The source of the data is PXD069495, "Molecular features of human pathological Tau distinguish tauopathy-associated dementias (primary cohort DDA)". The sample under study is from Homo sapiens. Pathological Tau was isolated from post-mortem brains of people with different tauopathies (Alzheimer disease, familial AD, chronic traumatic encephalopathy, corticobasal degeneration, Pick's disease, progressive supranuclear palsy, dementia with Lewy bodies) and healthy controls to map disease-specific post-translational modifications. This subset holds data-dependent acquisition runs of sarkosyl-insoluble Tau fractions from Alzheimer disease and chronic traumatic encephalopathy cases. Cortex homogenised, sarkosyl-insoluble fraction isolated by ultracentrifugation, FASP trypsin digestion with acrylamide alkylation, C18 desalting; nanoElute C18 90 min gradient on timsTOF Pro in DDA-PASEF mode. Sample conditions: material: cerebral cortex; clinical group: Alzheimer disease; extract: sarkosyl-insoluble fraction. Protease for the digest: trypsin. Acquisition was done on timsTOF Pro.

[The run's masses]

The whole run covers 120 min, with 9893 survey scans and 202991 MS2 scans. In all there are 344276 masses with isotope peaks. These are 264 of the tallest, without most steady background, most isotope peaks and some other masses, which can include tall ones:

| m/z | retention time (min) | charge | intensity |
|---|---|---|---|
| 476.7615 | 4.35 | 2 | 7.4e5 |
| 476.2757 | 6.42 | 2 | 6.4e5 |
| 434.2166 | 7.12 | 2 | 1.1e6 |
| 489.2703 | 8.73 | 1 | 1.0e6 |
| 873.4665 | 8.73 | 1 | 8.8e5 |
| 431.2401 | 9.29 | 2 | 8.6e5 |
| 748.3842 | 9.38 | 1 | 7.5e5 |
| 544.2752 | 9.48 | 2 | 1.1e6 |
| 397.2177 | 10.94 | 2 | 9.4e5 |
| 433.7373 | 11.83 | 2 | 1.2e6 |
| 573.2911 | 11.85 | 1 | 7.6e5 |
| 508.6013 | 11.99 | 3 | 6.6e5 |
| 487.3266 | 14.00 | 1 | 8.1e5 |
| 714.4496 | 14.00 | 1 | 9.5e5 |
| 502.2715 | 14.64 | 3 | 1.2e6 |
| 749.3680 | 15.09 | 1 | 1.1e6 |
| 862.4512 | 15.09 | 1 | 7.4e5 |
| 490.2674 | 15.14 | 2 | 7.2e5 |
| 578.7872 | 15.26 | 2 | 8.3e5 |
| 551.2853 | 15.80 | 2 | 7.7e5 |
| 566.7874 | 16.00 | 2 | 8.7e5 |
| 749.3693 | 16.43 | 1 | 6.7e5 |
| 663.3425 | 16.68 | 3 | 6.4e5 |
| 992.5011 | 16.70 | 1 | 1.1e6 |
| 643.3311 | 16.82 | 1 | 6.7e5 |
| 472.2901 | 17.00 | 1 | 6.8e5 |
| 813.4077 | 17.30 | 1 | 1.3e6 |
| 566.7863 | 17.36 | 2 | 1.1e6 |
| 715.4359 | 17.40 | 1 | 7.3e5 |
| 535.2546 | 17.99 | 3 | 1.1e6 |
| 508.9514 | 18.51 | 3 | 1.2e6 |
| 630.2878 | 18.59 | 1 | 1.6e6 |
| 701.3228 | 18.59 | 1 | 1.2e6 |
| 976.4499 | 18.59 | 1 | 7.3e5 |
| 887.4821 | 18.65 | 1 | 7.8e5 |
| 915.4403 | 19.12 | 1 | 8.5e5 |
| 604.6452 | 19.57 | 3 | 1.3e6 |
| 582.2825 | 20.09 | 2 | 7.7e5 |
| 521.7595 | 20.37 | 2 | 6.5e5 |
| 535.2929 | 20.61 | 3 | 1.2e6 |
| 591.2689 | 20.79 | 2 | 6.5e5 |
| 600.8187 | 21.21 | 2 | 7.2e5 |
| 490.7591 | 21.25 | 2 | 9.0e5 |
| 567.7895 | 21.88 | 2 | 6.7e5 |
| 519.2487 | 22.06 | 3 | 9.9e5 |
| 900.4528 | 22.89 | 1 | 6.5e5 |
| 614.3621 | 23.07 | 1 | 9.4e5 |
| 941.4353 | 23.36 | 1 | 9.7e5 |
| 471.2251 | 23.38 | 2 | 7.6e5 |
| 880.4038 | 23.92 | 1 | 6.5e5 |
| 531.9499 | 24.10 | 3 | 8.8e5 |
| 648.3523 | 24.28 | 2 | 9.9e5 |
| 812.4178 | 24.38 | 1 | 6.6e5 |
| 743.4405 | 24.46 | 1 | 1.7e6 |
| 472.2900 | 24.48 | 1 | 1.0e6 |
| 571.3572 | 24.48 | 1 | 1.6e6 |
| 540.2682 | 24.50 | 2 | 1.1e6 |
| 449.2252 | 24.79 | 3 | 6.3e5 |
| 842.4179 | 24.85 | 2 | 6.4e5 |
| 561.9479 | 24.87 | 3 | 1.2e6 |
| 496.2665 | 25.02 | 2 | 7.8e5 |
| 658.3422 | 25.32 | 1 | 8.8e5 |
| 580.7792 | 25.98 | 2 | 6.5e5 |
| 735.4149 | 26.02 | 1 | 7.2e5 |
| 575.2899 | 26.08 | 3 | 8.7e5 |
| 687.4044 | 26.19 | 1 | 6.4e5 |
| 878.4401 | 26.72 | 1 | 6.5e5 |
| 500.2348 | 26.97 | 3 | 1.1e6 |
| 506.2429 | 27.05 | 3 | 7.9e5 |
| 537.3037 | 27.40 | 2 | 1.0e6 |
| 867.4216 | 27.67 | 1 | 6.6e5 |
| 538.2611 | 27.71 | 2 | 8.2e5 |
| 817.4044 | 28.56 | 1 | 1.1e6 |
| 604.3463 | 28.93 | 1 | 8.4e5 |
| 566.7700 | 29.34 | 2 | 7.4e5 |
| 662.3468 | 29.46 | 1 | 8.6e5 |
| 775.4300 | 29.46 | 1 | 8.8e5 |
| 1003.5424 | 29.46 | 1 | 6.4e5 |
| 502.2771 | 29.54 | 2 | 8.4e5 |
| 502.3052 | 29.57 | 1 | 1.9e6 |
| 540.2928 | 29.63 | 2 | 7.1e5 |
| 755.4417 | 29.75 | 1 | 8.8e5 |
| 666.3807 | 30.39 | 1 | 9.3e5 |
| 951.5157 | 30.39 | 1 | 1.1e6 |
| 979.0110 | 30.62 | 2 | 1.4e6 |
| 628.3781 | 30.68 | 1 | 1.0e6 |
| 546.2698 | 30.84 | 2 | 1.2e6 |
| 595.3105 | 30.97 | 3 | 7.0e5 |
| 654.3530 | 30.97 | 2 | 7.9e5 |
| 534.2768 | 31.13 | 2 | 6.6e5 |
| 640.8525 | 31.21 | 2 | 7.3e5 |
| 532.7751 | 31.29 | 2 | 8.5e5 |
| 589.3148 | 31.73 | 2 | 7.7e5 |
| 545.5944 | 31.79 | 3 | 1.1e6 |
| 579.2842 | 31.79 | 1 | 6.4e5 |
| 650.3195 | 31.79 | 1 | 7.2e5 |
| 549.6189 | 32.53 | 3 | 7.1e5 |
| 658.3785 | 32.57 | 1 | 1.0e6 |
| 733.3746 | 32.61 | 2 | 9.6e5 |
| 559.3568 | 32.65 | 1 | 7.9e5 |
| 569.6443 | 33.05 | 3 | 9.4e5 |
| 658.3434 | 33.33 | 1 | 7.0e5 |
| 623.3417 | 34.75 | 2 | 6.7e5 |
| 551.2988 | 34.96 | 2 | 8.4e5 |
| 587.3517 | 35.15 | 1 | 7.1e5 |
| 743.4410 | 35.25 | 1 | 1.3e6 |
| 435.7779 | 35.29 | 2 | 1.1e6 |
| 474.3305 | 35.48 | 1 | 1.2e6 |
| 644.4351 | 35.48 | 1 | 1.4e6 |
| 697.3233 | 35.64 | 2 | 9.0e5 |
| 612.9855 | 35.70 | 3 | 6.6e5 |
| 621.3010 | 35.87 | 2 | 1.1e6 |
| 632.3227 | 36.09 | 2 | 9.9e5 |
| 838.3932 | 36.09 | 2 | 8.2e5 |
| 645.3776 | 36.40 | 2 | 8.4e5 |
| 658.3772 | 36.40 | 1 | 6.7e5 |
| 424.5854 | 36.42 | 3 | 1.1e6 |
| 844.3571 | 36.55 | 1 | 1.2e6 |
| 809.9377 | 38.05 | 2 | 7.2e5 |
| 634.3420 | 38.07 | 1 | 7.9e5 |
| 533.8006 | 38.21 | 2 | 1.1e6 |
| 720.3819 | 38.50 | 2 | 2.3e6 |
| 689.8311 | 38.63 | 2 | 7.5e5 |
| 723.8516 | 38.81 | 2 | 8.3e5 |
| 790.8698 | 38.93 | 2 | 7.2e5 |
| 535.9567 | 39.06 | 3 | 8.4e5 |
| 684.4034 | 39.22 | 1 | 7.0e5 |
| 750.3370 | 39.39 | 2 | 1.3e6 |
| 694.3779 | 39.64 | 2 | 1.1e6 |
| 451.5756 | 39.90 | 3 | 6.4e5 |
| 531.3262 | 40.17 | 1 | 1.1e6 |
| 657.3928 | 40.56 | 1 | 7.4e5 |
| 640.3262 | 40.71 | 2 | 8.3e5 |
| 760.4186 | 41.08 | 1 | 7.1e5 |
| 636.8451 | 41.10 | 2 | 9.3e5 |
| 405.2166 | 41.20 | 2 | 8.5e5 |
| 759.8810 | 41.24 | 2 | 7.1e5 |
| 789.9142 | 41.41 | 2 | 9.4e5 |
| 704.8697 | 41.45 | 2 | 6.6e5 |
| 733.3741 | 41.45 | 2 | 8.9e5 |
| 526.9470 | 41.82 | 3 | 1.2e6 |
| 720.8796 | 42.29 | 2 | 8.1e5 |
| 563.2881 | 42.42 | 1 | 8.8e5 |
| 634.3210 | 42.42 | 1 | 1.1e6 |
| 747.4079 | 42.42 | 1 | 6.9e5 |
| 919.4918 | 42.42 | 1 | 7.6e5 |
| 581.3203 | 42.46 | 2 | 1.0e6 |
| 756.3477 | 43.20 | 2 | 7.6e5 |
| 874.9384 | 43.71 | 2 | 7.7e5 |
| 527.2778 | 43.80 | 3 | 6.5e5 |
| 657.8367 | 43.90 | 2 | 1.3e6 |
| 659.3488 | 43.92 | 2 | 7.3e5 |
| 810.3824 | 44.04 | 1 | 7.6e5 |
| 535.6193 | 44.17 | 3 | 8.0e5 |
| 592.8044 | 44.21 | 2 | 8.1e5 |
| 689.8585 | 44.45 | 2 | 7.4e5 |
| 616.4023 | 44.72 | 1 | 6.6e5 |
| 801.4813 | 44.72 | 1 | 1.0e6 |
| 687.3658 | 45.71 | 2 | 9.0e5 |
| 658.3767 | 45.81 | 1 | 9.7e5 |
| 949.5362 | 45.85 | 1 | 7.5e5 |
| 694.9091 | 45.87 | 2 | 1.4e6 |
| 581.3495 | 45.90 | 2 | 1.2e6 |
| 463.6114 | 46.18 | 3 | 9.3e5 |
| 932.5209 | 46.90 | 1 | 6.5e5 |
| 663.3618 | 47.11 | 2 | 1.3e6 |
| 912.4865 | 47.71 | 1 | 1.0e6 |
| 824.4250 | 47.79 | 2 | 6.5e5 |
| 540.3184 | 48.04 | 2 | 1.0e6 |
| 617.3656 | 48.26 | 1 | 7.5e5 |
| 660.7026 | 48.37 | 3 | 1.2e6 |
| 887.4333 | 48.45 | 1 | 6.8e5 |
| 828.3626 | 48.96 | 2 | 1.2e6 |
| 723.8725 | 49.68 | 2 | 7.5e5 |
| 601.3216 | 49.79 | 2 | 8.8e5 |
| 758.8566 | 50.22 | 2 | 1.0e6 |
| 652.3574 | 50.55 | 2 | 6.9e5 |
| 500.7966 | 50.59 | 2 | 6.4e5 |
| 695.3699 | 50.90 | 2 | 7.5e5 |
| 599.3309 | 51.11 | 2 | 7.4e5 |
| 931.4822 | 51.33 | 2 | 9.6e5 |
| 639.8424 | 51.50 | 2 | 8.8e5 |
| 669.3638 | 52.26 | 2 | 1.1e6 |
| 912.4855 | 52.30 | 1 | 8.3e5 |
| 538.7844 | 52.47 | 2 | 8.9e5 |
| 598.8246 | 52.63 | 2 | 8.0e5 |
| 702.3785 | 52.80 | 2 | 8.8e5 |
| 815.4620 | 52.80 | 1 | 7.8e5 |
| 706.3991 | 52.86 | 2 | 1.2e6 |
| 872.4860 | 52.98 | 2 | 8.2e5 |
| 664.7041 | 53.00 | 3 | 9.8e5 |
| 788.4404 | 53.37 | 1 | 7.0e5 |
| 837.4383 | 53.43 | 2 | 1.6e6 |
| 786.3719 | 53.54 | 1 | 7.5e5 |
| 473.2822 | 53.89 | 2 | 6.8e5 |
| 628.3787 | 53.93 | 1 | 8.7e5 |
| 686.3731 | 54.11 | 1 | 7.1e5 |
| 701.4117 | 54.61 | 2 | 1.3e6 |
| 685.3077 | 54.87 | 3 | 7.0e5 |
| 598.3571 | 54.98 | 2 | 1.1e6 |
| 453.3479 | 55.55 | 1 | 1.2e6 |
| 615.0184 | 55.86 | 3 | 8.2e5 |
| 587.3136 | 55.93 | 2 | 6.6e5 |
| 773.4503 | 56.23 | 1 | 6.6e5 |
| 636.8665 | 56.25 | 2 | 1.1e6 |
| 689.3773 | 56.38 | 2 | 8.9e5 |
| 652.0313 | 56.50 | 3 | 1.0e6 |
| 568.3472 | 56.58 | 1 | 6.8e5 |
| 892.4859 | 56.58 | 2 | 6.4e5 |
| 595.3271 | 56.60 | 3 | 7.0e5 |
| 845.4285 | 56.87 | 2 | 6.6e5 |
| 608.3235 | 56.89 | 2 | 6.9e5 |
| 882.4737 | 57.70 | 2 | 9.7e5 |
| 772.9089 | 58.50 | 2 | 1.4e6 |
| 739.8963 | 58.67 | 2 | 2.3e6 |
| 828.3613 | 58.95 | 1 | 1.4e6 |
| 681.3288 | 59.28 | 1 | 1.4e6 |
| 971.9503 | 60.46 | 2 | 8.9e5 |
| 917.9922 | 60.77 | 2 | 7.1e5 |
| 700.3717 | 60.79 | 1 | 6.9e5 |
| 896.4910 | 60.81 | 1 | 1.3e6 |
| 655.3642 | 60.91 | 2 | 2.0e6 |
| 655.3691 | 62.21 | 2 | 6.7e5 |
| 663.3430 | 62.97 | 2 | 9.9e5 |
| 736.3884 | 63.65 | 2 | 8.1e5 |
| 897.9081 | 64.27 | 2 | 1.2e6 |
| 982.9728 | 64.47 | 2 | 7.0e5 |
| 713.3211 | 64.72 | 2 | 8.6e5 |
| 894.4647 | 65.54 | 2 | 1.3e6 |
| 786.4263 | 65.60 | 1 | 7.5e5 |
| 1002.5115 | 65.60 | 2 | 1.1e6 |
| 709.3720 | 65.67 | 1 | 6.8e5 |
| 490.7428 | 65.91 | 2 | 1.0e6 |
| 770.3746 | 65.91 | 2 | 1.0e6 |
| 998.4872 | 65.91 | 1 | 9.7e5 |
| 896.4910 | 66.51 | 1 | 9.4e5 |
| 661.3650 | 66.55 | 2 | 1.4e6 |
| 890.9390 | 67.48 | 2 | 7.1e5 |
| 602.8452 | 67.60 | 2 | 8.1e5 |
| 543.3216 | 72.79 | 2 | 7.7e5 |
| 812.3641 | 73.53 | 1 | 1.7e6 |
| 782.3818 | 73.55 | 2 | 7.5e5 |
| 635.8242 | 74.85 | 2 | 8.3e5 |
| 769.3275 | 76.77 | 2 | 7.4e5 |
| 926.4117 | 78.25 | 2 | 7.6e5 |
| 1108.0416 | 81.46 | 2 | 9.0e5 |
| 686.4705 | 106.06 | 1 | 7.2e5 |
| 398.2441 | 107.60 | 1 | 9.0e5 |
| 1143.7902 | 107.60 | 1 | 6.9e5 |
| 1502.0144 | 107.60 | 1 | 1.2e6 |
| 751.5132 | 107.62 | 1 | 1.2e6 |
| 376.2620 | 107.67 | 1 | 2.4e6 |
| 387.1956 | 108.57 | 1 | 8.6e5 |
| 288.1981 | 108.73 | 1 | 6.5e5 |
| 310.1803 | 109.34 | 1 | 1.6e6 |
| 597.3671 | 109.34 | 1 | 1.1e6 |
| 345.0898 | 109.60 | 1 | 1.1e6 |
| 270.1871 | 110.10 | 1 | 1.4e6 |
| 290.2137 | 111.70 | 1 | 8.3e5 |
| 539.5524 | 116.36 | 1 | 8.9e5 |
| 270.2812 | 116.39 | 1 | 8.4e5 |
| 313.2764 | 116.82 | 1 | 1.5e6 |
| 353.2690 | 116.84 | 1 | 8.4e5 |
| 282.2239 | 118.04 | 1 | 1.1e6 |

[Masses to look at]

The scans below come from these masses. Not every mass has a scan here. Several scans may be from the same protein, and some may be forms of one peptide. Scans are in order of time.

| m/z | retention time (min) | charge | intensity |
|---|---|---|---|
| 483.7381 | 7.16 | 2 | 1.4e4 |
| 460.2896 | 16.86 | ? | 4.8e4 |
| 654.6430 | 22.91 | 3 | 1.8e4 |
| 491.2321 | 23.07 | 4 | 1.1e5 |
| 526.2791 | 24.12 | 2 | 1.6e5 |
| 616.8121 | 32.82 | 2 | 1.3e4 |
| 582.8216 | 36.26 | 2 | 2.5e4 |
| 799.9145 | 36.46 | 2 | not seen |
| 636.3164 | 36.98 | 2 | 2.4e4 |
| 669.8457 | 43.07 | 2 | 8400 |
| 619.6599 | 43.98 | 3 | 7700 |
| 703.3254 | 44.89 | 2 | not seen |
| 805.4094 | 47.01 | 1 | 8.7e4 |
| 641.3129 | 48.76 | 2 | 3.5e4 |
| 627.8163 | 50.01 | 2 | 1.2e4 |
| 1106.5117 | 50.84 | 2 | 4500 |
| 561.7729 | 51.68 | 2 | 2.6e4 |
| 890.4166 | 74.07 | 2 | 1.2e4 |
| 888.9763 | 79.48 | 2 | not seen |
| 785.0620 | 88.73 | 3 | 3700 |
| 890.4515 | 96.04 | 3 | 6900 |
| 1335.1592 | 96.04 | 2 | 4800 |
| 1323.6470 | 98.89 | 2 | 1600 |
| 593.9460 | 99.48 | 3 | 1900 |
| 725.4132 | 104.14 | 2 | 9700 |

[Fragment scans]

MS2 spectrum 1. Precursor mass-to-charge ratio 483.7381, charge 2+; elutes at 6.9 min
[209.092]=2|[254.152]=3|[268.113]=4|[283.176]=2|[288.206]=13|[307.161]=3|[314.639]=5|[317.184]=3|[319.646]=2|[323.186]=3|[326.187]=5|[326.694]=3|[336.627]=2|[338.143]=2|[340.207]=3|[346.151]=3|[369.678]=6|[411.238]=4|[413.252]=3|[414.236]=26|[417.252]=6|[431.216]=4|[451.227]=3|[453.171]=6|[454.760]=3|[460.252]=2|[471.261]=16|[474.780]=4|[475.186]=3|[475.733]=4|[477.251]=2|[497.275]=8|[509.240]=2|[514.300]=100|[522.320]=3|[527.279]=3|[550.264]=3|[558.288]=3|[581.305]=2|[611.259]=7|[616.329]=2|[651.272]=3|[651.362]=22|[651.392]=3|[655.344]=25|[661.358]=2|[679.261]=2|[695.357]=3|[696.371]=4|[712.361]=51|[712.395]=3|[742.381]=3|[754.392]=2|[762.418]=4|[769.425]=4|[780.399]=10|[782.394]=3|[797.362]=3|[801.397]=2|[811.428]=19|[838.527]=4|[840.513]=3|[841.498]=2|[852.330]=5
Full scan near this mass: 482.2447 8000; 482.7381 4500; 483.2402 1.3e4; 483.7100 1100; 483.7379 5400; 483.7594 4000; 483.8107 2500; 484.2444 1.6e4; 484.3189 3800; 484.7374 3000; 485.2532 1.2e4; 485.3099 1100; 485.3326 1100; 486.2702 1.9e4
Match: DAEHPELR
Probability correct: 98%
From: Secernin-1 (SCRN1, Q12765)
Identified fragments: 514.30 (y4), 651.36 (y5), 288.21 (y2), 780.40 (y6), 497.28 (y4-NH3), 417.25 (y3), 453.17 (b4), 326.19 (y5^2+), 651.27 (a6), 317.18 (y5-H2O^2+), 477.25 (internal HPEL), 679.26 (b6)

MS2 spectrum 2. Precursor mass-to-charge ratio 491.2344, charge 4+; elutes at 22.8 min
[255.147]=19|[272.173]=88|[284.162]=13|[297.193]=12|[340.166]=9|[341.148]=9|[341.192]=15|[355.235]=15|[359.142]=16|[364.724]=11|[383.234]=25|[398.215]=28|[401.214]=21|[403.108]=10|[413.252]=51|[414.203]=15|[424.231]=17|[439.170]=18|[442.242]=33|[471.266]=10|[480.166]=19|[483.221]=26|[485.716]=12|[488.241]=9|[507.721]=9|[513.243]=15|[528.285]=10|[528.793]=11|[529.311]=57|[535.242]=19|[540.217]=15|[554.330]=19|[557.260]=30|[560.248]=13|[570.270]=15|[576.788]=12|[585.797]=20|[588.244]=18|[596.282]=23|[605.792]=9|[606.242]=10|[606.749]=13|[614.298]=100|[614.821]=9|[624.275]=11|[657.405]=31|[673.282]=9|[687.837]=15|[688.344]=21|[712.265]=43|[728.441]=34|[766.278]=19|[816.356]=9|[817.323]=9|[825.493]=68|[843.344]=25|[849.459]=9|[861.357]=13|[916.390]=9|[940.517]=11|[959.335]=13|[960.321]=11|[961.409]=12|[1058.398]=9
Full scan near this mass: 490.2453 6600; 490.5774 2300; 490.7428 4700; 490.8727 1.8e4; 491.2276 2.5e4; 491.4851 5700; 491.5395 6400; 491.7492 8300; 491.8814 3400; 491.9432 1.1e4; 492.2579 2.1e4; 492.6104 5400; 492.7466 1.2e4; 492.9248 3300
Match: TQSPC[+71.0371]FGDDDPAKKEPR
Probability correct: 99%
From: Secernin-1 (SCRN1, Q12765)
Identified fragments: 614.30 (y11^2+), 272.17 (y2), 825.49 (y7), 529.31 (y4), 413.25 (y7^2+), 728.44 (y6), 657.41 (y5), 401.21 (y3), 688.34 (y12^2+ isotope), 585.80 (y10^2+), 255.15 (y2-NH3), 554.33 (internal PAKKE), 588.24 (b5), 359.14 (internal SPC[+71.0371]), 687.84 (y12^2+), 414.20 (b4), 560.25 (a5), 576.79 (y10-H2O^2+), 297.19 (internal PAK), 364.72 (y6^2+), 940.52 (y8), 528.29 (y9^2+), 403.11 (internal GDDD), 605.79 (y11-NH3^2+)

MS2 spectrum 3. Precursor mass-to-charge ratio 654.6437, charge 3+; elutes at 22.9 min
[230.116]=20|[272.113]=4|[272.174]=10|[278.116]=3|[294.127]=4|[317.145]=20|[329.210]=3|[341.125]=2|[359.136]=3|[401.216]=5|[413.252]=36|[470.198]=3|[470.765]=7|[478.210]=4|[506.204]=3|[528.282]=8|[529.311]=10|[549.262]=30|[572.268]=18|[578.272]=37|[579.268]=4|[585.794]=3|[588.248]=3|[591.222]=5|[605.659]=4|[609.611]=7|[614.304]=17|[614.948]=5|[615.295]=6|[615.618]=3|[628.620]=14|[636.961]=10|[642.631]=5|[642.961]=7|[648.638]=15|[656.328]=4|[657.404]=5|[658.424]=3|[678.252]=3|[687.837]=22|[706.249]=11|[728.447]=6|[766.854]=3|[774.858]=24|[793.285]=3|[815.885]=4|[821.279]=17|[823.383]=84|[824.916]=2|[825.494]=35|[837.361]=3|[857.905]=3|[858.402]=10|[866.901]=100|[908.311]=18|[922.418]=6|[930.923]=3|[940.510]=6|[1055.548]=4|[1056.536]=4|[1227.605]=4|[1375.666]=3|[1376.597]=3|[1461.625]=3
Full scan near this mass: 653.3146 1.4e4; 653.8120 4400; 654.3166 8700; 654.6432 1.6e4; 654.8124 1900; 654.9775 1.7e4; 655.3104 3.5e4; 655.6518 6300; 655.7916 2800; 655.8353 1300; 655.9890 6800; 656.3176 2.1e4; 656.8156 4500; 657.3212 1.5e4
The same neutral mass as scan 2, at another charge and at about the same time. Shared peaks include scan 2's y6, y7, y7^2+, y8, y9^2+, y10^2+, y11^2+ and y12^2+.
Match: TQSPC[+71.0371]FGDDDPAKKEPR
Probability correct: 99%
From: Secernin-1 (SCRN1, Q12765)
Identified fragments: 866.90 (y15^2+), 823.38 (y14^2+), 578.27 (y15^3+), 413.25 (y7^2+), 825.49 (y7), 549.26 (y14^3+), 774.86 (y13^2+), 687.84 (y12^2+), 230.12 (b2), 317.15 (b3), 614.30 (y11^2+), 648.64 (p-H2O^3+), 706.25 (internal PC[+71.0371]FGDD), 858.40 (y15-NH3^2+), 272.17 (y2), 529.31 (y4), 528.28 (y9^2+), 470.77 (y8^2+), 940.51 (y8), 728.45 (y6), 922.42 (y16-NH3^2+), 591.22 (internal PC[+71.0371]FGD), 401.22 (y3), 657.40 (y5), 1055.55 (y9), 1227.61 (y11), 588.25 (b5), 585.79 (y10^2+), 857.91 (y15-H2O^2+), 329.21 (y5^2+), 930.92 (y16^2+), 837.36 (b15-NH3^2+)

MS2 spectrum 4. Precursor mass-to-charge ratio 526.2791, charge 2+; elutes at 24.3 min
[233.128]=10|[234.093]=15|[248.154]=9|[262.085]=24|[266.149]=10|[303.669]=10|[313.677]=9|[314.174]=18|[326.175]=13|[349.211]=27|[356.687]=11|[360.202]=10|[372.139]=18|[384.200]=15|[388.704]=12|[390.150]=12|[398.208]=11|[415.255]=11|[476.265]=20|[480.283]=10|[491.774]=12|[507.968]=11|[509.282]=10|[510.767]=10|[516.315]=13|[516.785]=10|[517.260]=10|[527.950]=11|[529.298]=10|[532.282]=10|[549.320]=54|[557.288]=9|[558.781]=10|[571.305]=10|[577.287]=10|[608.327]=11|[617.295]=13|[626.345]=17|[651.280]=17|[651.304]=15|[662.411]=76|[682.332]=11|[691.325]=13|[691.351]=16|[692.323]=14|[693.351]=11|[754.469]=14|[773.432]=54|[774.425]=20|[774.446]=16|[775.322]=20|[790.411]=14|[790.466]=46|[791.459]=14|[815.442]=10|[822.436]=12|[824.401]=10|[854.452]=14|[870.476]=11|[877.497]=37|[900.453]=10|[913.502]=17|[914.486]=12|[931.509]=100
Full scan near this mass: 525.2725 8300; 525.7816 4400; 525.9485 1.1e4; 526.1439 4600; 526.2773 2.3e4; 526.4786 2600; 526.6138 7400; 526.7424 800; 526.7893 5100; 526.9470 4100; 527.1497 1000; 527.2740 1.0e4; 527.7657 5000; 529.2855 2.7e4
Match: C[+71.0371]SQLSLTTK
Probability correct: 99%
From: Secernin-1 (SCRN1, Q12765)
Identified fragments: 662.41 (y6), 549.32 (y5), 773.43 (y7-NH3), 790.47 (y7), 877.50 (y8), 349.21 (y3), 262.09 (b2), 372.14 (b3-H2O), 234.09 (a2), 390.15 (b3), 415.26 (internal LSLT)

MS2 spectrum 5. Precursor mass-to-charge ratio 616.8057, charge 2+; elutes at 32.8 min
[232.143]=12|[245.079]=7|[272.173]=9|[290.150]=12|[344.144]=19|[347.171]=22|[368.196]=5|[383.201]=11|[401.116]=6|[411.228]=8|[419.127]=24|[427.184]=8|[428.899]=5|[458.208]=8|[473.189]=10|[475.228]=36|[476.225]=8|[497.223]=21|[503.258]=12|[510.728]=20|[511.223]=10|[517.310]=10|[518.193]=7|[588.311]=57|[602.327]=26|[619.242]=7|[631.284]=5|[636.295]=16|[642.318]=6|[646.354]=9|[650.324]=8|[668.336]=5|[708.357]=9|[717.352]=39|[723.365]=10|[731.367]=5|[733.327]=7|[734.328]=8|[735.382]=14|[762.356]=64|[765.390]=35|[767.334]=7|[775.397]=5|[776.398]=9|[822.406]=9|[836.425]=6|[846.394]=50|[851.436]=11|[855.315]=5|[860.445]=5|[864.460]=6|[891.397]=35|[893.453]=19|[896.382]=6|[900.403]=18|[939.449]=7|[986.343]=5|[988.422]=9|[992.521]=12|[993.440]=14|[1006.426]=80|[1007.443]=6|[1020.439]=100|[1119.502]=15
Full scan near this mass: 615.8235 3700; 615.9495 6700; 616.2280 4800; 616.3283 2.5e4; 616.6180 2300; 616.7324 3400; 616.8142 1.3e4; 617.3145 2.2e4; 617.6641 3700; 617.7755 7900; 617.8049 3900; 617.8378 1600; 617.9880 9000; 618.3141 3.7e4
Match: LVC[+71.0371]EDVNVDR
Probability correct: 99%
From: Rap1 GTPase-activating protein 1 (RAP1GAP, P47736)
Identified fragments: 1020.44 (y8), 846.39 (y7), 717.35 (y6), 602.33 (y5), 419.13 (internal C[+71.0371]ED), 510.73 (y8^2+), 344.14 (internal EDV), 1119.50 (y9), 290.15 (y2), 503.26 (y4), 518.19 (internal VC[+71.0371]ED), 401.12 (internal C[+71.0371]ED-H2O), 631.28 (b5)

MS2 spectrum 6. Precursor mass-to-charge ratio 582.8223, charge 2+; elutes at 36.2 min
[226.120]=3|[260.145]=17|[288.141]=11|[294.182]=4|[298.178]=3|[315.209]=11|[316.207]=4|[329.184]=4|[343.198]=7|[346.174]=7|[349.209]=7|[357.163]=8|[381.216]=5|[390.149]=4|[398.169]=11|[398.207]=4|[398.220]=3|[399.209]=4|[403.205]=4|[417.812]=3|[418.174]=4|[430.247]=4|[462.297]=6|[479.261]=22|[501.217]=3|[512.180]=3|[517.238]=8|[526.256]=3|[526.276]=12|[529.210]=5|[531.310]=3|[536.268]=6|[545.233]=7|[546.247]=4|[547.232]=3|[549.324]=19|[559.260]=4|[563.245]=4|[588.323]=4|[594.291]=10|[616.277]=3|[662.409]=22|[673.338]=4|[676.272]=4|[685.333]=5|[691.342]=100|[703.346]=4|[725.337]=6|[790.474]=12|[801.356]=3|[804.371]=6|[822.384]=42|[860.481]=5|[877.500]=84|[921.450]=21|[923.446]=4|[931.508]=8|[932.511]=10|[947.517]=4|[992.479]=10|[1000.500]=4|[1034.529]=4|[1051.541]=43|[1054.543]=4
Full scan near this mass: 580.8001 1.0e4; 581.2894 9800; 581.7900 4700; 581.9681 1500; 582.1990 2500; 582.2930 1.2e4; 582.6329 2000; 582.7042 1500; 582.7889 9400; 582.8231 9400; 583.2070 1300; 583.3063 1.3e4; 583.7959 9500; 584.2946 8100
Compared with scan 4, the neutral mass is about 113.09 Da heavier. Shared peaks include that scan's y3, y5, y6, y7 and y8.
Match: IC[+71.0371]SQLSLTTK
Probability correct: 99%
From: Secernin-1 (SCRN1, Q12765)
Identified fragments: 877.50 (y8), 1051.54 (y9), 662.41 (y6), 549.32 (y5), 260.15 (a2), 526.28 (y9^2+), 790.47 (y7), 288.14 (b2), 357.16 (b3-H2O), 349.21 (y3), 462.30 (y4), 860.48 (y8-NH3), 685.33 (b6-H2O), 1034.53 (y9-NH3), 329.18 (internal SQL), 430.25 (y8-H2O^2+), 703.35 (b6), 531.31 (y5-H2O)

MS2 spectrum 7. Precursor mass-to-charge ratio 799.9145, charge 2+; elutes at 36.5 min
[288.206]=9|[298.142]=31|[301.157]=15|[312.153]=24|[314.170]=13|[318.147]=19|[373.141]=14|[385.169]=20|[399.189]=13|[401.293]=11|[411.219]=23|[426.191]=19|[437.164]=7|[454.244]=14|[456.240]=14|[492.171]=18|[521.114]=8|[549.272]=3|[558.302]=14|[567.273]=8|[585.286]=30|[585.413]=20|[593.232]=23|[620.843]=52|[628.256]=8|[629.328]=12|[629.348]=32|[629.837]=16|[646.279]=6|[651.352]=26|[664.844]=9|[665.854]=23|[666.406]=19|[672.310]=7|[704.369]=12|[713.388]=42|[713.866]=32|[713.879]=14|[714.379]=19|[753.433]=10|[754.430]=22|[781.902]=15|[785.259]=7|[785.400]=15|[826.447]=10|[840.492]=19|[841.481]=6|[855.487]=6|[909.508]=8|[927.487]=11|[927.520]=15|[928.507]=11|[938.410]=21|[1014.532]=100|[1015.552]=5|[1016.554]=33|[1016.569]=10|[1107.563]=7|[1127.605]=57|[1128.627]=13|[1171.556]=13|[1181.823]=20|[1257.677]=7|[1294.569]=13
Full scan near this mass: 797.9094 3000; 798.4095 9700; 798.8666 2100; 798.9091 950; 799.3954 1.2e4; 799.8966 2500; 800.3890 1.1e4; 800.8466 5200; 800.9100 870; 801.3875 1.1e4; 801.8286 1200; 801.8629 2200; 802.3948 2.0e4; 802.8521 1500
Match: SSPAELSSSSQHLLR
Probability correct: 99%
From: GRB2-associated-binding protein 2 (GAB2, Q9UQC2)
Identified fragments: 1014.53 (y9), 1127.61 (y10), 585.29 (b6), 411.22 (internal PAEL), 385.17 (internal SPAE), 666.41 (y5), 314.17 (internal AEL), 1294.57 (b13-NH3), 704.37 (y13-NH3^2+), 401.29 (y3), 927.49 (y8), 753.43 (y6), 288.21 (y2), 567.27 (b6-H2O), 909.51 (y8-H2O), 672.31 (b7)

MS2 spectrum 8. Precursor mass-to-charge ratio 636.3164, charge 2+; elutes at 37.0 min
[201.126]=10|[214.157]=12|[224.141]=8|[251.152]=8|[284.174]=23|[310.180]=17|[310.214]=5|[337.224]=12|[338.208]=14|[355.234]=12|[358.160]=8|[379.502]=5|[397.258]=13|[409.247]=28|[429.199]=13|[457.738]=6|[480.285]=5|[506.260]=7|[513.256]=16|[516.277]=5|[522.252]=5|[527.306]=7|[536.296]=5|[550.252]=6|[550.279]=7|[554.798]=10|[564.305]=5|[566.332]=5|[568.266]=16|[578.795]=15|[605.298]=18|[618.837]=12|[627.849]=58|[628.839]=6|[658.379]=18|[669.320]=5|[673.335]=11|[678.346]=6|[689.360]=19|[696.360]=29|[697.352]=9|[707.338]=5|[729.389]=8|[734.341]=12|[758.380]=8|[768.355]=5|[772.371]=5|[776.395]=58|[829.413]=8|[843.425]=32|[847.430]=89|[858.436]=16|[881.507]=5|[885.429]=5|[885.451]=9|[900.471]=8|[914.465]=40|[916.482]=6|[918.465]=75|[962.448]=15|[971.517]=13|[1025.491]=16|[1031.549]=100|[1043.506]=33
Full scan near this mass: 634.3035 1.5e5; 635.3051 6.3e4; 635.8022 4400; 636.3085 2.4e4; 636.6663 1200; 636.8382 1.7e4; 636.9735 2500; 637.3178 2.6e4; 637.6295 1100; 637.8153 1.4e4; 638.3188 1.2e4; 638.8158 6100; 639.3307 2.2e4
Match: DIEAFKEEYK
Probability correct: 99%
From: Intermembrane lipid transfer protein VPS13A (VPS13A, Q96RL7)
Identified fragments: 914.47 (y7), 1043.51 (y8), 843.43 (y6), 696.36 (y5), 310.18 (y2), 1025.49 (y8-H2O), 568.27 (y4), 513.26 (y8-H2O^2+), 578.80 (y9^2+), 962.45 (b8), 429.20 (b4), 201.13 (a2), 358.16 (b3), 550.25 (y4-H2O), 678.35 (y5-H2O), 457.74 (y7^2+), 522.25 (y8^2+)

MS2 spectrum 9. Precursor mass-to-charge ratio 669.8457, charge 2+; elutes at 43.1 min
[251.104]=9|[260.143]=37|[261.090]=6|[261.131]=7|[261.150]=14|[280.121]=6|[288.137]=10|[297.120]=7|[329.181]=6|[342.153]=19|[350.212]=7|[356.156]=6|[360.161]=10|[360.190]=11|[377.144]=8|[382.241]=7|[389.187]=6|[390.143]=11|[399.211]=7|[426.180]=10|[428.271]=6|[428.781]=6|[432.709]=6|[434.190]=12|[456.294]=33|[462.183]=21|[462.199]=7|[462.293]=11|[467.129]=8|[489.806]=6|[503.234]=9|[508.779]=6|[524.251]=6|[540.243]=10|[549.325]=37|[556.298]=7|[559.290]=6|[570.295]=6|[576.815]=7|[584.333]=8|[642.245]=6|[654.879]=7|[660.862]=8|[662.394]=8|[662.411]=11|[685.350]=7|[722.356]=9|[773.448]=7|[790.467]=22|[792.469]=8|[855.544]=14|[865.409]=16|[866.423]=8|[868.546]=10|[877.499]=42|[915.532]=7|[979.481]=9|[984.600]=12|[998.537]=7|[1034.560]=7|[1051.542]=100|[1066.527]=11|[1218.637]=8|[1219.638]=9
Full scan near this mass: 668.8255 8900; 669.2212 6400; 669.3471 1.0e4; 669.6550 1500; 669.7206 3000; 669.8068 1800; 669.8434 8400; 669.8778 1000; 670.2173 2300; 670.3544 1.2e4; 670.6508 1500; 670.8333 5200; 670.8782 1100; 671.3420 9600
Compared with scan 6, this peptide measures about 174.05 Da heavier. Recurring here: scan 6's y4, y5, y6, y7, y8 and y9. Moved by the same mass: that scan's b2 to 462.18 (b3 here).
Match: C[+71.0371]IC[+71.0371]SQLSLTTK
Probability correct: 99%
From: Secernin-1 (SCRN1, Q12765)
Identified fragments: 1051.54 (y9), 877.50 (y8), 549.33 (y5), 260.14 (a2), 790.47 (y7), 462.18 (b3), 434.19 (a3), 662.41 (y6), 390.14 (internal C[+71.0371]SQ), 462.29 (y4), 288.14 (b2), 773.45 (y7-NH3), 329.18 (internal SQL)

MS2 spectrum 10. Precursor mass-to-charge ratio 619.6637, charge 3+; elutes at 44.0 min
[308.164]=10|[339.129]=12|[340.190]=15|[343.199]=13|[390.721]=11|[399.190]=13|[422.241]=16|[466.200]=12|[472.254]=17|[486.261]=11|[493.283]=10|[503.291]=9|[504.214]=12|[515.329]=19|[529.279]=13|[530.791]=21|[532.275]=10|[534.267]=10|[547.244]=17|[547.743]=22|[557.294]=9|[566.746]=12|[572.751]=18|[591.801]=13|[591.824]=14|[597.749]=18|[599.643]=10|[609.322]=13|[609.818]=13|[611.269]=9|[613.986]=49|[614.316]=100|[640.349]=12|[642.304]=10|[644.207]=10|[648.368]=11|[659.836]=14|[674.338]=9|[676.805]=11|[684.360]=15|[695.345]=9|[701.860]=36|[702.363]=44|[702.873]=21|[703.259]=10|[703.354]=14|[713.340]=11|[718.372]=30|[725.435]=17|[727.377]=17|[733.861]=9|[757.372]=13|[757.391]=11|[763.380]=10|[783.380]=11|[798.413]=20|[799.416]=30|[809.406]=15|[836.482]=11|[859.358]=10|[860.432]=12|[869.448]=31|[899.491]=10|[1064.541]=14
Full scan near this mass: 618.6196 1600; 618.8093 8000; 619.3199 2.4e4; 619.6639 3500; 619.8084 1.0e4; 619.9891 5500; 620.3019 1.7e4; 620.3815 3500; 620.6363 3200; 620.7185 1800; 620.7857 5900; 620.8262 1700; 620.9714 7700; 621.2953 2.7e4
Match: unassigned

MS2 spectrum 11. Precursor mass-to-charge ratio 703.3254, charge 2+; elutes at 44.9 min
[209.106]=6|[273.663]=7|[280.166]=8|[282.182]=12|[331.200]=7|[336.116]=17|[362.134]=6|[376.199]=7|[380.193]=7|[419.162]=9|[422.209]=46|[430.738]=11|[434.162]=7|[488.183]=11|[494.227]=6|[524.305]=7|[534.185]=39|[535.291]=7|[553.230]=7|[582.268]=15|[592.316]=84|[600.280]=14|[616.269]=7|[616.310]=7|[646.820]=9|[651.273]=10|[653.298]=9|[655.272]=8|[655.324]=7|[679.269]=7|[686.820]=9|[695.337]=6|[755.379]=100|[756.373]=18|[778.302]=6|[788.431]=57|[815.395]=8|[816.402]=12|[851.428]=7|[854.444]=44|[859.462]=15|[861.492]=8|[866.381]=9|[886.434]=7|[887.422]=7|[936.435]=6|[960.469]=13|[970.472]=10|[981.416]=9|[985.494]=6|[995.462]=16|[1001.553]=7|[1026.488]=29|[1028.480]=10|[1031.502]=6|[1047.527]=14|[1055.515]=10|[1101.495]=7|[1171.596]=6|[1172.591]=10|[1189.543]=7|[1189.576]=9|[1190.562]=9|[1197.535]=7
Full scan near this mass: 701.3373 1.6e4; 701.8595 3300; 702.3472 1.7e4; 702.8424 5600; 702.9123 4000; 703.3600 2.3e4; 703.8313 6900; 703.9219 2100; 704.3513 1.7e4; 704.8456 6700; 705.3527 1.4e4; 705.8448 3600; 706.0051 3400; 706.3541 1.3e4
Match: ESYGDVYGIC[+71.0371]TK
Probability correct: 99%
From: Plasma membrane calcium-transporting ATPase 1 (ATP2B1, P20020)
Identified fragments: 755.38 (y6), 592.32 (y5), 422.21 (y3), 854.44 (y7), 534.19 (b5-H2O), 1026.49 (y9), 651.27 (b6), 419.16 (b4-H2O), 1189.54 (y10), 535.29 (y4), 362.13 (b3-H2O)

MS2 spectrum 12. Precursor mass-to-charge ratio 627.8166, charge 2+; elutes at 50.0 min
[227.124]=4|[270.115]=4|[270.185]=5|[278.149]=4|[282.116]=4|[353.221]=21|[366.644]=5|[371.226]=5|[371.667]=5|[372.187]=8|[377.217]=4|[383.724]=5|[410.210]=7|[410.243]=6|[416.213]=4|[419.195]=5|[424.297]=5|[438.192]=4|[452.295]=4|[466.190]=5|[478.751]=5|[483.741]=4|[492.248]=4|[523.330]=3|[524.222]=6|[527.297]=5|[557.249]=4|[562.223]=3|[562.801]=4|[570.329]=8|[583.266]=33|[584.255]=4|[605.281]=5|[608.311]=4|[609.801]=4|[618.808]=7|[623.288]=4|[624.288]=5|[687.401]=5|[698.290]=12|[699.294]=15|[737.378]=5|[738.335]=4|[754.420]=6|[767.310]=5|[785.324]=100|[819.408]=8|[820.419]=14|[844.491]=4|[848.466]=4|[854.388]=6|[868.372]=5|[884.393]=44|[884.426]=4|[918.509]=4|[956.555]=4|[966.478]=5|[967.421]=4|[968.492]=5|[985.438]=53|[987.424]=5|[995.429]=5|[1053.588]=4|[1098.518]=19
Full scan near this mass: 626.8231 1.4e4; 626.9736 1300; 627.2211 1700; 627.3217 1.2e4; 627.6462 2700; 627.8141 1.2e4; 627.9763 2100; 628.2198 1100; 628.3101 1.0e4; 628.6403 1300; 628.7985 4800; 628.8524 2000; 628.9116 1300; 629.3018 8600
Match: GVLTVSDSC[+71.0371]FR
Probability correct: 99%
From: Gephyrin (GPHN, Q9NQX3)
Identified fragments: 785.32 (y6), 985.44 (y8), 884.39 (y7), 583.27 (y4), 353.22 (b4-H2O), 1098.52 (y9), 698.29 (y5), 618.81 (p-H2O^2+), 270.19 (b3), 767.31 (y6-H2O), 371.23 (b4), 967.42 (y8-H2O)

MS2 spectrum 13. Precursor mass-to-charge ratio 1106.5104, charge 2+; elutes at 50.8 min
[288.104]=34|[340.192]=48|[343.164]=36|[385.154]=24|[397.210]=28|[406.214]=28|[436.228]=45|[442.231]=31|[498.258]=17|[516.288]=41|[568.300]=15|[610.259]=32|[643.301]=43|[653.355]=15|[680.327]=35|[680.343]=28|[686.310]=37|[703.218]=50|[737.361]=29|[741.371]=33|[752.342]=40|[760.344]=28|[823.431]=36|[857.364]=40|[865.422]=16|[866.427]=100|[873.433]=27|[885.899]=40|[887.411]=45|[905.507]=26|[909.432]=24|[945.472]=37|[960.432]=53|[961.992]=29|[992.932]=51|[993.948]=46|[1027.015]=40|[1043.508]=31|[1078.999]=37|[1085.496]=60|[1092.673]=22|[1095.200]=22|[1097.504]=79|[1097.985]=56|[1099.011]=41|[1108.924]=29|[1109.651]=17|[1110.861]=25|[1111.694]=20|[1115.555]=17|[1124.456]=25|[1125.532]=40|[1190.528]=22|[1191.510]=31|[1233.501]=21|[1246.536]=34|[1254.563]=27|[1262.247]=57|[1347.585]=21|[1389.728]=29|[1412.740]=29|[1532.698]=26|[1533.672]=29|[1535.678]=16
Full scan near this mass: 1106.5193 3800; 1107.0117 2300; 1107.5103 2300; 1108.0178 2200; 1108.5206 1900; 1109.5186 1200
Match: GGLDVTHGQTGTESVYC[+71.0371]NFR
Probability correct: 90%
From: Rap1 GTPase-activating protein 1 (RAP1GAP, P47736)
Identified fragments: 1097.50 (p-H2O^2+), 1097.99 (p-NH3^2+), 992.93 (y17^2+), 436.23 (y3), 885.90 (y15^2+), 343.16 (b4), 1246.54 (y10), 442.23 (b5), 737.36 (b8), 680.34 (b7), 1532.70 (y13), 1347.59 (y11), 865.42 (b9)

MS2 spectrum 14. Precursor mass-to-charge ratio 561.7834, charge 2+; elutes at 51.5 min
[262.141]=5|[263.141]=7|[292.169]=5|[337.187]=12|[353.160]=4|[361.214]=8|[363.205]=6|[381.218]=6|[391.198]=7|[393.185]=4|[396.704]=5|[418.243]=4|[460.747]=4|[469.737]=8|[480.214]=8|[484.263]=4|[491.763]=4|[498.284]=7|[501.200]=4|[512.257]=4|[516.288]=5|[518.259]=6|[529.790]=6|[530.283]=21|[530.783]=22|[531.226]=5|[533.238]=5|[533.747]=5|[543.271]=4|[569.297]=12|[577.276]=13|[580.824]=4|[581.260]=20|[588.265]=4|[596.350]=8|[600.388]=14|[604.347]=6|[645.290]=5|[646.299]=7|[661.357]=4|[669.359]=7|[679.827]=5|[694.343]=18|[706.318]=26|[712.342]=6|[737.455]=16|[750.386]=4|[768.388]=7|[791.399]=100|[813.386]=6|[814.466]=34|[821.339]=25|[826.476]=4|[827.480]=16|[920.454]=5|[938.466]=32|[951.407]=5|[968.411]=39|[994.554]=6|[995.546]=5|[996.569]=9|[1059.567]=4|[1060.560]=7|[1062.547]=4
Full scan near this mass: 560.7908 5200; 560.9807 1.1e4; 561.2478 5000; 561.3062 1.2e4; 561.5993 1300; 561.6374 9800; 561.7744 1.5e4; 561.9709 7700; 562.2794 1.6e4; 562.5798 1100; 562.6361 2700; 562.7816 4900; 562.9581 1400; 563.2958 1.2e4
Match: SPFPLTSMDK
Probability correct: 99%
From: Gephyrin (GPHN, Q9NQX3)
Identified fragments: 791.40 (y7), 938.47 (y8), 581.26 (y5), 694.34 (y6), 480.21 (y4), 469.74 (y8^2+), 518.26 (y9^2+), 645.29 (internal PLTSMD), 920.45 (y8-H2O), 262.14 (y2), 393.19 (y3)

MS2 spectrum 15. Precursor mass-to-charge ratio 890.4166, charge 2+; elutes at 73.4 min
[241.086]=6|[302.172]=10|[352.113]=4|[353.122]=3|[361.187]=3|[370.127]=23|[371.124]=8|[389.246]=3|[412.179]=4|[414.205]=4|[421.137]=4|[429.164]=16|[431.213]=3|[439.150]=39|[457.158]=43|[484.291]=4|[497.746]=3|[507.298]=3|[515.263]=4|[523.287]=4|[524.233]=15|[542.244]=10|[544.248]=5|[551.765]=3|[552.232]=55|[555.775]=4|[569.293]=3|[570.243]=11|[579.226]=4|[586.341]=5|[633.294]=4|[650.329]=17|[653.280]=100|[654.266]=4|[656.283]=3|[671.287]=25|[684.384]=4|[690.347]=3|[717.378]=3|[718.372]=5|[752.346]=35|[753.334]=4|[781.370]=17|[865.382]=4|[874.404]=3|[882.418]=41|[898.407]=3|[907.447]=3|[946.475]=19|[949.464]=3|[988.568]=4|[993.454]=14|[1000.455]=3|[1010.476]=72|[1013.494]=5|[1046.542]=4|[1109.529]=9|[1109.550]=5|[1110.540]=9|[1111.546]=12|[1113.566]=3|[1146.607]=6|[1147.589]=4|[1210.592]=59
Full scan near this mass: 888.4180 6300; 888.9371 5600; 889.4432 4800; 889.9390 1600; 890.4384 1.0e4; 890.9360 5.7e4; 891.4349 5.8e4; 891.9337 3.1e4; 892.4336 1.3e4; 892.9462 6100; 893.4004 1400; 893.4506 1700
Match: [-17.0265]-QEESITVQTMM[+15.9949]NTLR
Probability correct: 98%
From: Secernin-1 (SCRN1, Q12765)
Identified fragments: 653.28 (b6-H2O), 1010.48 (y8), 1210.59 (y10), 552.23 (b5-H2O), 457.16 (b4), 882.42 (y7), 439.15 (b4-H2O), 752.35 (b7-H2O), 671.29 (b6), 370.13 (b3), 946.48 (y8-CH4SO), 650.33 (y5), 781.37 (y6), 429.16 (a4), 993.45 (y8-NH3), 570.24 (b5), 542.24 (a5), 302.17 (internal SIT), 241.09 (b2), 1109.55 (y9), 633.29 (y5-NH3), 654.27 (b6-NH3), 753.33 (b7-NH3), 352.11 (b3-H2O), 865.38 (y7-NH3), 389.25 (y3), 431.21 (internal ESIT), 898.41 (b8)

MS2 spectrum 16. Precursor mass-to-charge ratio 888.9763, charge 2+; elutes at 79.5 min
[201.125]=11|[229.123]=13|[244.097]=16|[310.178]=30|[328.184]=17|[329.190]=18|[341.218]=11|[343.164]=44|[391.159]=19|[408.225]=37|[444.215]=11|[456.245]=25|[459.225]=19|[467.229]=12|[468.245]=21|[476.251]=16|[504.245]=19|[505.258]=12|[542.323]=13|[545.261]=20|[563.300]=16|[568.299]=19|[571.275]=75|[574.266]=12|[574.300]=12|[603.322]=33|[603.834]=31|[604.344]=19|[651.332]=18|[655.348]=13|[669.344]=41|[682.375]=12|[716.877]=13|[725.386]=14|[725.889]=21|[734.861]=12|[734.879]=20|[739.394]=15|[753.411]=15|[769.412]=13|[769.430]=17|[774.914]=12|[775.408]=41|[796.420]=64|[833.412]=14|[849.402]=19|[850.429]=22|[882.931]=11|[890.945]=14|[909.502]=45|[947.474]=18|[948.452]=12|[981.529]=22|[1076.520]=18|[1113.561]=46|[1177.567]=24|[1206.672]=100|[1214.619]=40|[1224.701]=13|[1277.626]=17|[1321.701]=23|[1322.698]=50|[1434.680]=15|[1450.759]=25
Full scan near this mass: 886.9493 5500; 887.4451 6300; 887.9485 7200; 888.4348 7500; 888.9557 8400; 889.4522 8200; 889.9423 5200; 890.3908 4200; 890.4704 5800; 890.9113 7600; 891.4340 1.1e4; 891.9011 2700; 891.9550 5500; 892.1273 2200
Match: DLVQDPSLLGGTISAYK
Probability correct: 99%
From: Gephyrin (GPHN, Q9NQX3)
Identified fragments: 1206.67 (y12), 571.28 (b5), 796.42 (y8), 909.50 (y9), 343.16 (internal VQD), 603.83 (y12^2+), 310.18 (y2), 456.25 (b4), 1450.76 (b15-NH3), 1321.70 (y13), 850.43 (b8-H2O), 981.53 (b9), 468.25 (y4), 725.89 (y14^2+ isotope), 328.18 (b3), 739.39 (y7), 725.39 (y14^2+), 229.12 (b2), 716.88 (y14-NH3^2+), 682.38 (y6), 774.91 (y15^2+), 201.13 (a2), 341.22 (internal LVQ)

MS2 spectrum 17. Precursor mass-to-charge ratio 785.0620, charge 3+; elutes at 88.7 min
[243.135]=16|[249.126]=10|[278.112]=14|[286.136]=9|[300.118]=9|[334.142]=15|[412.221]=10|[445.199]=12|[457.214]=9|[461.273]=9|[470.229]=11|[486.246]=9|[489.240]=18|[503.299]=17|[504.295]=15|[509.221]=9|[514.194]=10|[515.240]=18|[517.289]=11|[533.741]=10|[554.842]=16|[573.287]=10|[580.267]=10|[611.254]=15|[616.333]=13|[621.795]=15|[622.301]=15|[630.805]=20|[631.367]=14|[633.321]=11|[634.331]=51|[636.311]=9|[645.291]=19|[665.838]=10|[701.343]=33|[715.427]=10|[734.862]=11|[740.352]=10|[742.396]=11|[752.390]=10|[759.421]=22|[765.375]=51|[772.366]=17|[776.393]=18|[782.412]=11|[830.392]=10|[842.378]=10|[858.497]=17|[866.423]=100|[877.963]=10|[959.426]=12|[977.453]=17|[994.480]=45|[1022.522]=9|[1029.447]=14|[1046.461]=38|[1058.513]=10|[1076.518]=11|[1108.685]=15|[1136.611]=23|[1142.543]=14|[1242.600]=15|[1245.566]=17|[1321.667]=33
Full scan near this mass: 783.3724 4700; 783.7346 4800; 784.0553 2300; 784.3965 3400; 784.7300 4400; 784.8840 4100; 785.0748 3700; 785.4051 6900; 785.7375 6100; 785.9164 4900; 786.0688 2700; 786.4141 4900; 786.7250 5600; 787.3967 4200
Match: DSLEKQEESITVQTMMNTLR
Probability correct: 90%
From: Secernin-1 (SCRN1, Q12765)
Identified fragments: 866.42 (y7), 765.38 (y6), 634.33 (y5), 994.48 (y8), 1046.46 (b9), 701.34 (b6), 630.81 (b11^2+), 489.24 (y8-NH3^2+), 503.30 (y4), 977.45 (y8-NH3), 243.14 (internal LE), 622.30 (b11-H2O^2+ isotope), 621.80 (b11-H2O^2+), 1242.60 (b11-H2O), 1142.54 (b10-NH3), 1029.45 (b9-NH3), 616.33 (y5-H2O), 959.43 (b8), 445.20 (b4), 1076.52 (y9-NH3), 573.29 (b5), 580.27 (b10^2+), 830.39 (b7)
Probable second peptide in the scan: TFGENYVQELLEK, 2+, precursor 785.39. Ions: 249.13 (b2), 631.37 (y5), 759.42 (y6), 858.50 (y7), 1321.67 (y11)

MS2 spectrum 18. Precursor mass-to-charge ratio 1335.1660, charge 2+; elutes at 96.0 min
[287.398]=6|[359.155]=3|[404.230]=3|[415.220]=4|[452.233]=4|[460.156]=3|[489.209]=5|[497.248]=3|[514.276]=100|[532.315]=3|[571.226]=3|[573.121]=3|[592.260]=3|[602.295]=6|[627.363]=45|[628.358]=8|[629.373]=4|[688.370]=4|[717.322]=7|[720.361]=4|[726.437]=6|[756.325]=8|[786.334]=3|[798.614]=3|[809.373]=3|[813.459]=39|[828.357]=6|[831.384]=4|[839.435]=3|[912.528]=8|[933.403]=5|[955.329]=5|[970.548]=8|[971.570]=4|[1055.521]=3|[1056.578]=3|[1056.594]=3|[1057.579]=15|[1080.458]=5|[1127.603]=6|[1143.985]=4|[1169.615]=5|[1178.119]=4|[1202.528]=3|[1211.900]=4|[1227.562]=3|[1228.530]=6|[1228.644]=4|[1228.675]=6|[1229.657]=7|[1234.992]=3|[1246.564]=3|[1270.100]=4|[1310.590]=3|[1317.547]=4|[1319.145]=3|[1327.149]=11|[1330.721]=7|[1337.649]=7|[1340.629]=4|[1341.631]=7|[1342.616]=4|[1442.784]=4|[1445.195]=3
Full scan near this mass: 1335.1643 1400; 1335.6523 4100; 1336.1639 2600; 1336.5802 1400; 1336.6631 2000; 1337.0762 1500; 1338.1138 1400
Match: ASGVC[+71.0371]IDSEFFLTTASGVSVLPQNR
Probability correct: 99%
From: Secernin-1 (SCRN1, Q12765)
Identified fragments: 514.28 (y4), 627.36 (y5), 813.46 (y7), 912.53 (y8), 717.32 (b7), 1228.68 (y12), 1127.60 (y11), 726.44 (y6), 602.30 (b6), 933.40 (b9), 1080.46 (b10), 489.21 (b5), 1442.78 (y14), 1340.63 (b12), 497.25 (y4-NH3), 1056.58 (y10), 786.33 (b8-H2O)

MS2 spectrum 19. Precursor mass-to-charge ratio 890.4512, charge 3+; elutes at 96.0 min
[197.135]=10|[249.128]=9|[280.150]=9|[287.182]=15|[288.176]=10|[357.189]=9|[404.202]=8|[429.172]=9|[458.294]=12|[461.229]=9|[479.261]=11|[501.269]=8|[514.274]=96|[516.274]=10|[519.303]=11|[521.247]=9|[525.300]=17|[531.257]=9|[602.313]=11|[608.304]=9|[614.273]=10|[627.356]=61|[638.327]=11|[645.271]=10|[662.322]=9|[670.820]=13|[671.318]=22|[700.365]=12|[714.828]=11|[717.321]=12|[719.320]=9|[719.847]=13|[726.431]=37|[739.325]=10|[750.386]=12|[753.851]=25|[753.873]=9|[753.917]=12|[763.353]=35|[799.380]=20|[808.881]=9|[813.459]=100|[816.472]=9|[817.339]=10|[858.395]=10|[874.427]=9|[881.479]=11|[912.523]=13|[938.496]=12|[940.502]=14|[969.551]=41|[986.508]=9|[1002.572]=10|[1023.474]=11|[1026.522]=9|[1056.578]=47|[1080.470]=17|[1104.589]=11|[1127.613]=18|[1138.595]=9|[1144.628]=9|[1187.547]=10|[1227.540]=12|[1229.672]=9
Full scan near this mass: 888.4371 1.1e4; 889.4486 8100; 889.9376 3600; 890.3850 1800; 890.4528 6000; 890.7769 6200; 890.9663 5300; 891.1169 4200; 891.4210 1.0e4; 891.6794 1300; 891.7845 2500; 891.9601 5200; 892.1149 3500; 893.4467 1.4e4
Same neutral mass as scan 18, at another charge and at about the same time. Recurring here: that scan's b10, y4, y5, y6, y7, y8, y10 and y11.
Match: ASGVC[+71.0371]IDSEFFLTTASGVSVLPQNR
Probability correct: 90%
From: Secernin-1 (SCRN1, Q12765)
Identified fragments: 813.46 (y7), 514.27 (y4), 627.36 (y5), 1056.58 (y10), 969.55 (y9), 726.43 (y6), 1127.61 (y11), 1080.47 (b10), 912.52 (y8), 717.32 (b7), 1227.54 (b11), 249.13 (y4-NH3^2+)

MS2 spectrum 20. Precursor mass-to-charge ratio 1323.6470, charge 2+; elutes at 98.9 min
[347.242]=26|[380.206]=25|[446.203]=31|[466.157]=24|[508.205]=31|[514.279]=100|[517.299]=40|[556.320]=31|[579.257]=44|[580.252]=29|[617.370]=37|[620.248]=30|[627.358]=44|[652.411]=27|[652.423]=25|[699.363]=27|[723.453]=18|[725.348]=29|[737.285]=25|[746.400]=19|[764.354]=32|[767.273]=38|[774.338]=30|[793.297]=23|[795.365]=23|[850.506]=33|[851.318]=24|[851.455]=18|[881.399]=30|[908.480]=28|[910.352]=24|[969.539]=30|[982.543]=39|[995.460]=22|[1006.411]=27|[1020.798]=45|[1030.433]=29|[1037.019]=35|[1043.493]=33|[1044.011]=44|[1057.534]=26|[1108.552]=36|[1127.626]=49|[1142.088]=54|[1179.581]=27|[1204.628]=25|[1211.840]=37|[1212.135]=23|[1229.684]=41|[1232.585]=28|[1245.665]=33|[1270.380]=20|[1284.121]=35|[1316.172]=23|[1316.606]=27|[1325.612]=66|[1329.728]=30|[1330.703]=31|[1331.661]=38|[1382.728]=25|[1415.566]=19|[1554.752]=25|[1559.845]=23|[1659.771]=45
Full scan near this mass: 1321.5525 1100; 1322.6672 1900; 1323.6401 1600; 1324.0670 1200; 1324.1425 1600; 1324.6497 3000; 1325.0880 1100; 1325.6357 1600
Match: ASGVC[+47.9847]IDSEFFLTTASGVSVLPQNR
Probability correct: 35%
From: Secernin-1 (SCRN1, Q12765), if the peptide is right
Identified fragments: 514.28 (y4), 1127.63 (y11), 579.26 (b6), 627.36 (y5), 969.54 (y9), 1329.73 (y13), 466.16 (b5), 910.35 (b9)

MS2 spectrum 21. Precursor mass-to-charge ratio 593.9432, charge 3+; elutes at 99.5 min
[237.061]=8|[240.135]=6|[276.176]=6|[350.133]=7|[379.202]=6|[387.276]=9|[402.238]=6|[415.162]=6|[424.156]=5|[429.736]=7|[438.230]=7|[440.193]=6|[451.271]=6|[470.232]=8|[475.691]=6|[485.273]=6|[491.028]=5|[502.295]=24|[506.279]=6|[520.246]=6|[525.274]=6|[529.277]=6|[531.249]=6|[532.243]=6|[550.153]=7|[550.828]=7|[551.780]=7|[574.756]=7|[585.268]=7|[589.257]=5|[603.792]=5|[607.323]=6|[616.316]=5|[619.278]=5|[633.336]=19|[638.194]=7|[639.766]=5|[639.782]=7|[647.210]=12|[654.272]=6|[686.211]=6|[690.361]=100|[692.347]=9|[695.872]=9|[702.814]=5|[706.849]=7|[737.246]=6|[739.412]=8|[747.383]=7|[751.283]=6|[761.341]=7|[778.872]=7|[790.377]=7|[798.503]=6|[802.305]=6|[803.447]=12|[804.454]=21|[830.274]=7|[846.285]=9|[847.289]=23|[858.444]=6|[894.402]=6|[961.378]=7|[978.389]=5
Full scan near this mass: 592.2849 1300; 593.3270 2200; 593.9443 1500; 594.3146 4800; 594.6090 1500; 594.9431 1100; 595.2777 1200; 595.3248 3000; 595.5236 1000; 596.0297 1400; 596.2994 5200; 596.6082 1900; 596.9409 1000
Match: EPAAEIEALLGMDLVR plus an iron(III) ion in place of three protons (+52.911 Da), site not determined
Probability correct: 40%
From: Secernin-1 (SCRN1, Q12765), if the peptide is right
Identified fragments: 690.36 (y6), 502.30 (y4), 633.34 (y5), 803.45 (y7), 846.29 (b8-H2O), 387.28 (y3), 585.27 (y10^2+), 485.27 (y4-NH3), 240.14 (internal PAA), 616.32 (y5-NH3)

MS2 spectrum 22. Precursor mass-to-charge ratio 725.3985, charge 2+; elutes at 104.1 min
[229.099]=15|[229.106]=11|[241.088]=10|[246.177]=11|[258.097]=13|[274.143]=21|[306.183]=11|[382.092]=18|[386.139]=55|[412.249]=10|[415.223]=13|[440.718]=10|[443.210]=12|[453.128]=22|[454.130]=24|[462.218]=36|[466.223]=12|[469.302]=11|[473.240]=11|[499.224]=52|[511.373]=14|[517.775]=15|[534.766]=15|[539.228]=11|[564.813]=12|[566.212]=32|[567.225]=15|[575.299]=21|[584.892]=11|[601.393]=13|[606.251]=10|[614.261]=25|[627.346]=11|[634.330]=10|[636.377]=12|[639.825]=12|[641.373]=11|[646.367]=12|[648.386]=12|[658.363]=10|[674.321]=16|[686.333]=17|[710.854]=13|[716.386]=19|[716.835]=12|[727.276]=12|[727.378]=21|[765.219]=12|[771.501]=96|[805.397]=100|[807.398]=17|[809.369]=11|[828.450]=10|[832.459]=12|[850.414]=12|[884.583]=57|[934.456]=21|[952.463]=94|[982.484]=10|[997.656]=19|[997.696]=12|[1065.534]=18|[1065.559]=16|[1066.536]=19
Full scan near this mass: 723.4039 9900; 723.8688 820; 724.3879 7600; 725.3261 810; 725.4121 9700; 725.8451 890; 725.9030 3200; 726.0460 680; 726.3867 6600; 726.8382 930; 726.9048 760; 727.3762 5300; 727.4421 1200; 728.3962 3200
Match: TEC[+47.9847]ALLGLLLDLK
Probability correct: 40%
From: Plasma membrane calcium-transporting ATPase 1 (ATP2B1, P20020), if the peptide is right
Identified fragments: 771.50 (y7), 884.58 (y8), 566.21 (b5), 453.13 (b4), 716.39 (p-H2O^2+), 997.66 (y9), 382.09 (b3), 601.39 (y5)

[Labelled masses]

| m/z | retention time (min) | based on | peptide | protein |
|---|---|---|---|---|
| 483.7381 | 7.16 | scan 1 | DAEHPELR | SCRN1 |
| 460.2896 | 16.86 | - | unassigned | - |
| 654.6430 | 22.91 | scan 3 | TQSPC[+71.0371]FGDDDPAKKEPR | SCRN1 |
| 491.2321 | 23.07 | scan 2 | TQSPC[+71.0371]FGDDDPAKKEPR | SCRN1 |
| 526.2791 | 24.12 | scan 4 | C[+71.0371]SQLSLTTK | SCRN1 |
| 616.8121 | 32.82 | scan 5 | LVC[+71.0371]EDVNVDR | RAP1GAP |
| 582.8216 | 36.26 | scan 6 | IC[+71.0371]SQLSLTTK | SCRN1 |
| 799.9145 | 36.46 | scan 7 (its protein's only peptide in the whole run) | SSPAELSSSSQHLLR | GAB2 (rests on one peptide) |
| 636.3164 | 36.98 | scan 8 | DIEAFKEEYK | VPS13A |
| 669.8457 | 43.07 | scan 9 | C[+71.0371]IC[+71.0371]SQLSLTTK | SCRN1 |
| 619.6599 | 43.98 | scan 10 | unassigned | - |
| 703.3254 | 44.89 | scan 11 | ESYGDVYGIC[+71.0371]TK | ATP2B1 |
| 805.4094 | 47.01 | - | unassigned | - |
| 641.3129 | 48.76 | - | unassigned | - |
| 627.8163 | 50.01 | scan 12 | GVLTVSDSC[+71.0371]FR | GPHN |
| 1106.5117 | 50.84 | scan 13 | GGLDVTHGQTGTESVYC[+71.0371]NFR | RAP1GAP |
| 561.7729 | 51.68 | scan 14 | SPFPLTSMDK | GPHN |
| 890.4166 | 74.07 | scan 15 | [-17.0265]-QEESITVQTMM[+15.9949]NTLR | SCRN1 |
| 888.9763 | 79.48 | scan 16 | DLVQDPSLLGGTISAYK | GPHN |
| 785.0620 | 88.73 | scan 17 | DSLEKQEESITVQTMMNTLR | SCRN1 |
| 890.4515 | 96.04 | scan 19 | ASGVC[+71.0371]IDSEFFLTTASGVSVLPQNR | SCRN1 |
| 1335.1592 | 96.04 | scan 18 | ASGVC[+71.0371]IDSEFFLTTASGVSVLPQNR | SCRN1 |
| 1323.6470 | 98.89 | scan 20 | ASGVC[+47.9847]IDSEFFLTTASGVSVLPQNR (only a guess) | SCRN1, if the peptide is right |
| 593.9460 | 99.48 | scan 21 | EPAAEIEALLGMDLVR, carrying an iron(III) ion in place of three protons (+52.911 Da) at an undetermined site (only a guess) | SCRN1, if the peptide is right |
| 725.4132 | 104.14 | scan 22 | TEC[+47.9847]ALLGLLLDLK (only a guess) | ATP2B1, if the peptide is right |

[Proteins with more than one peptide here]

- Scans 1, 2, 3, 4, 6, 9, 15, 17, 18 and 19: 8 peptides of Secernin-1 (SCRN1, Q12765). These scans cover residues 186-196, 198-205, 240-259, 262-286 and 320-336 of its 414 residues. Scans 20 and 21 may belong here too.
- Scans 5 and 13: 2 peptides of Rap1 GTPase-activating protein 1 (RAP1GAP, P47736). These scans cover residues 159-168 and 241-260 of its 663 residues.
- Scans 12, 14 and 16: 3 peptides of Gephyrin (GPHN, Q9NQX3). These scans cover residues 18-28, 41-57 and 319-328 of its 736 residues.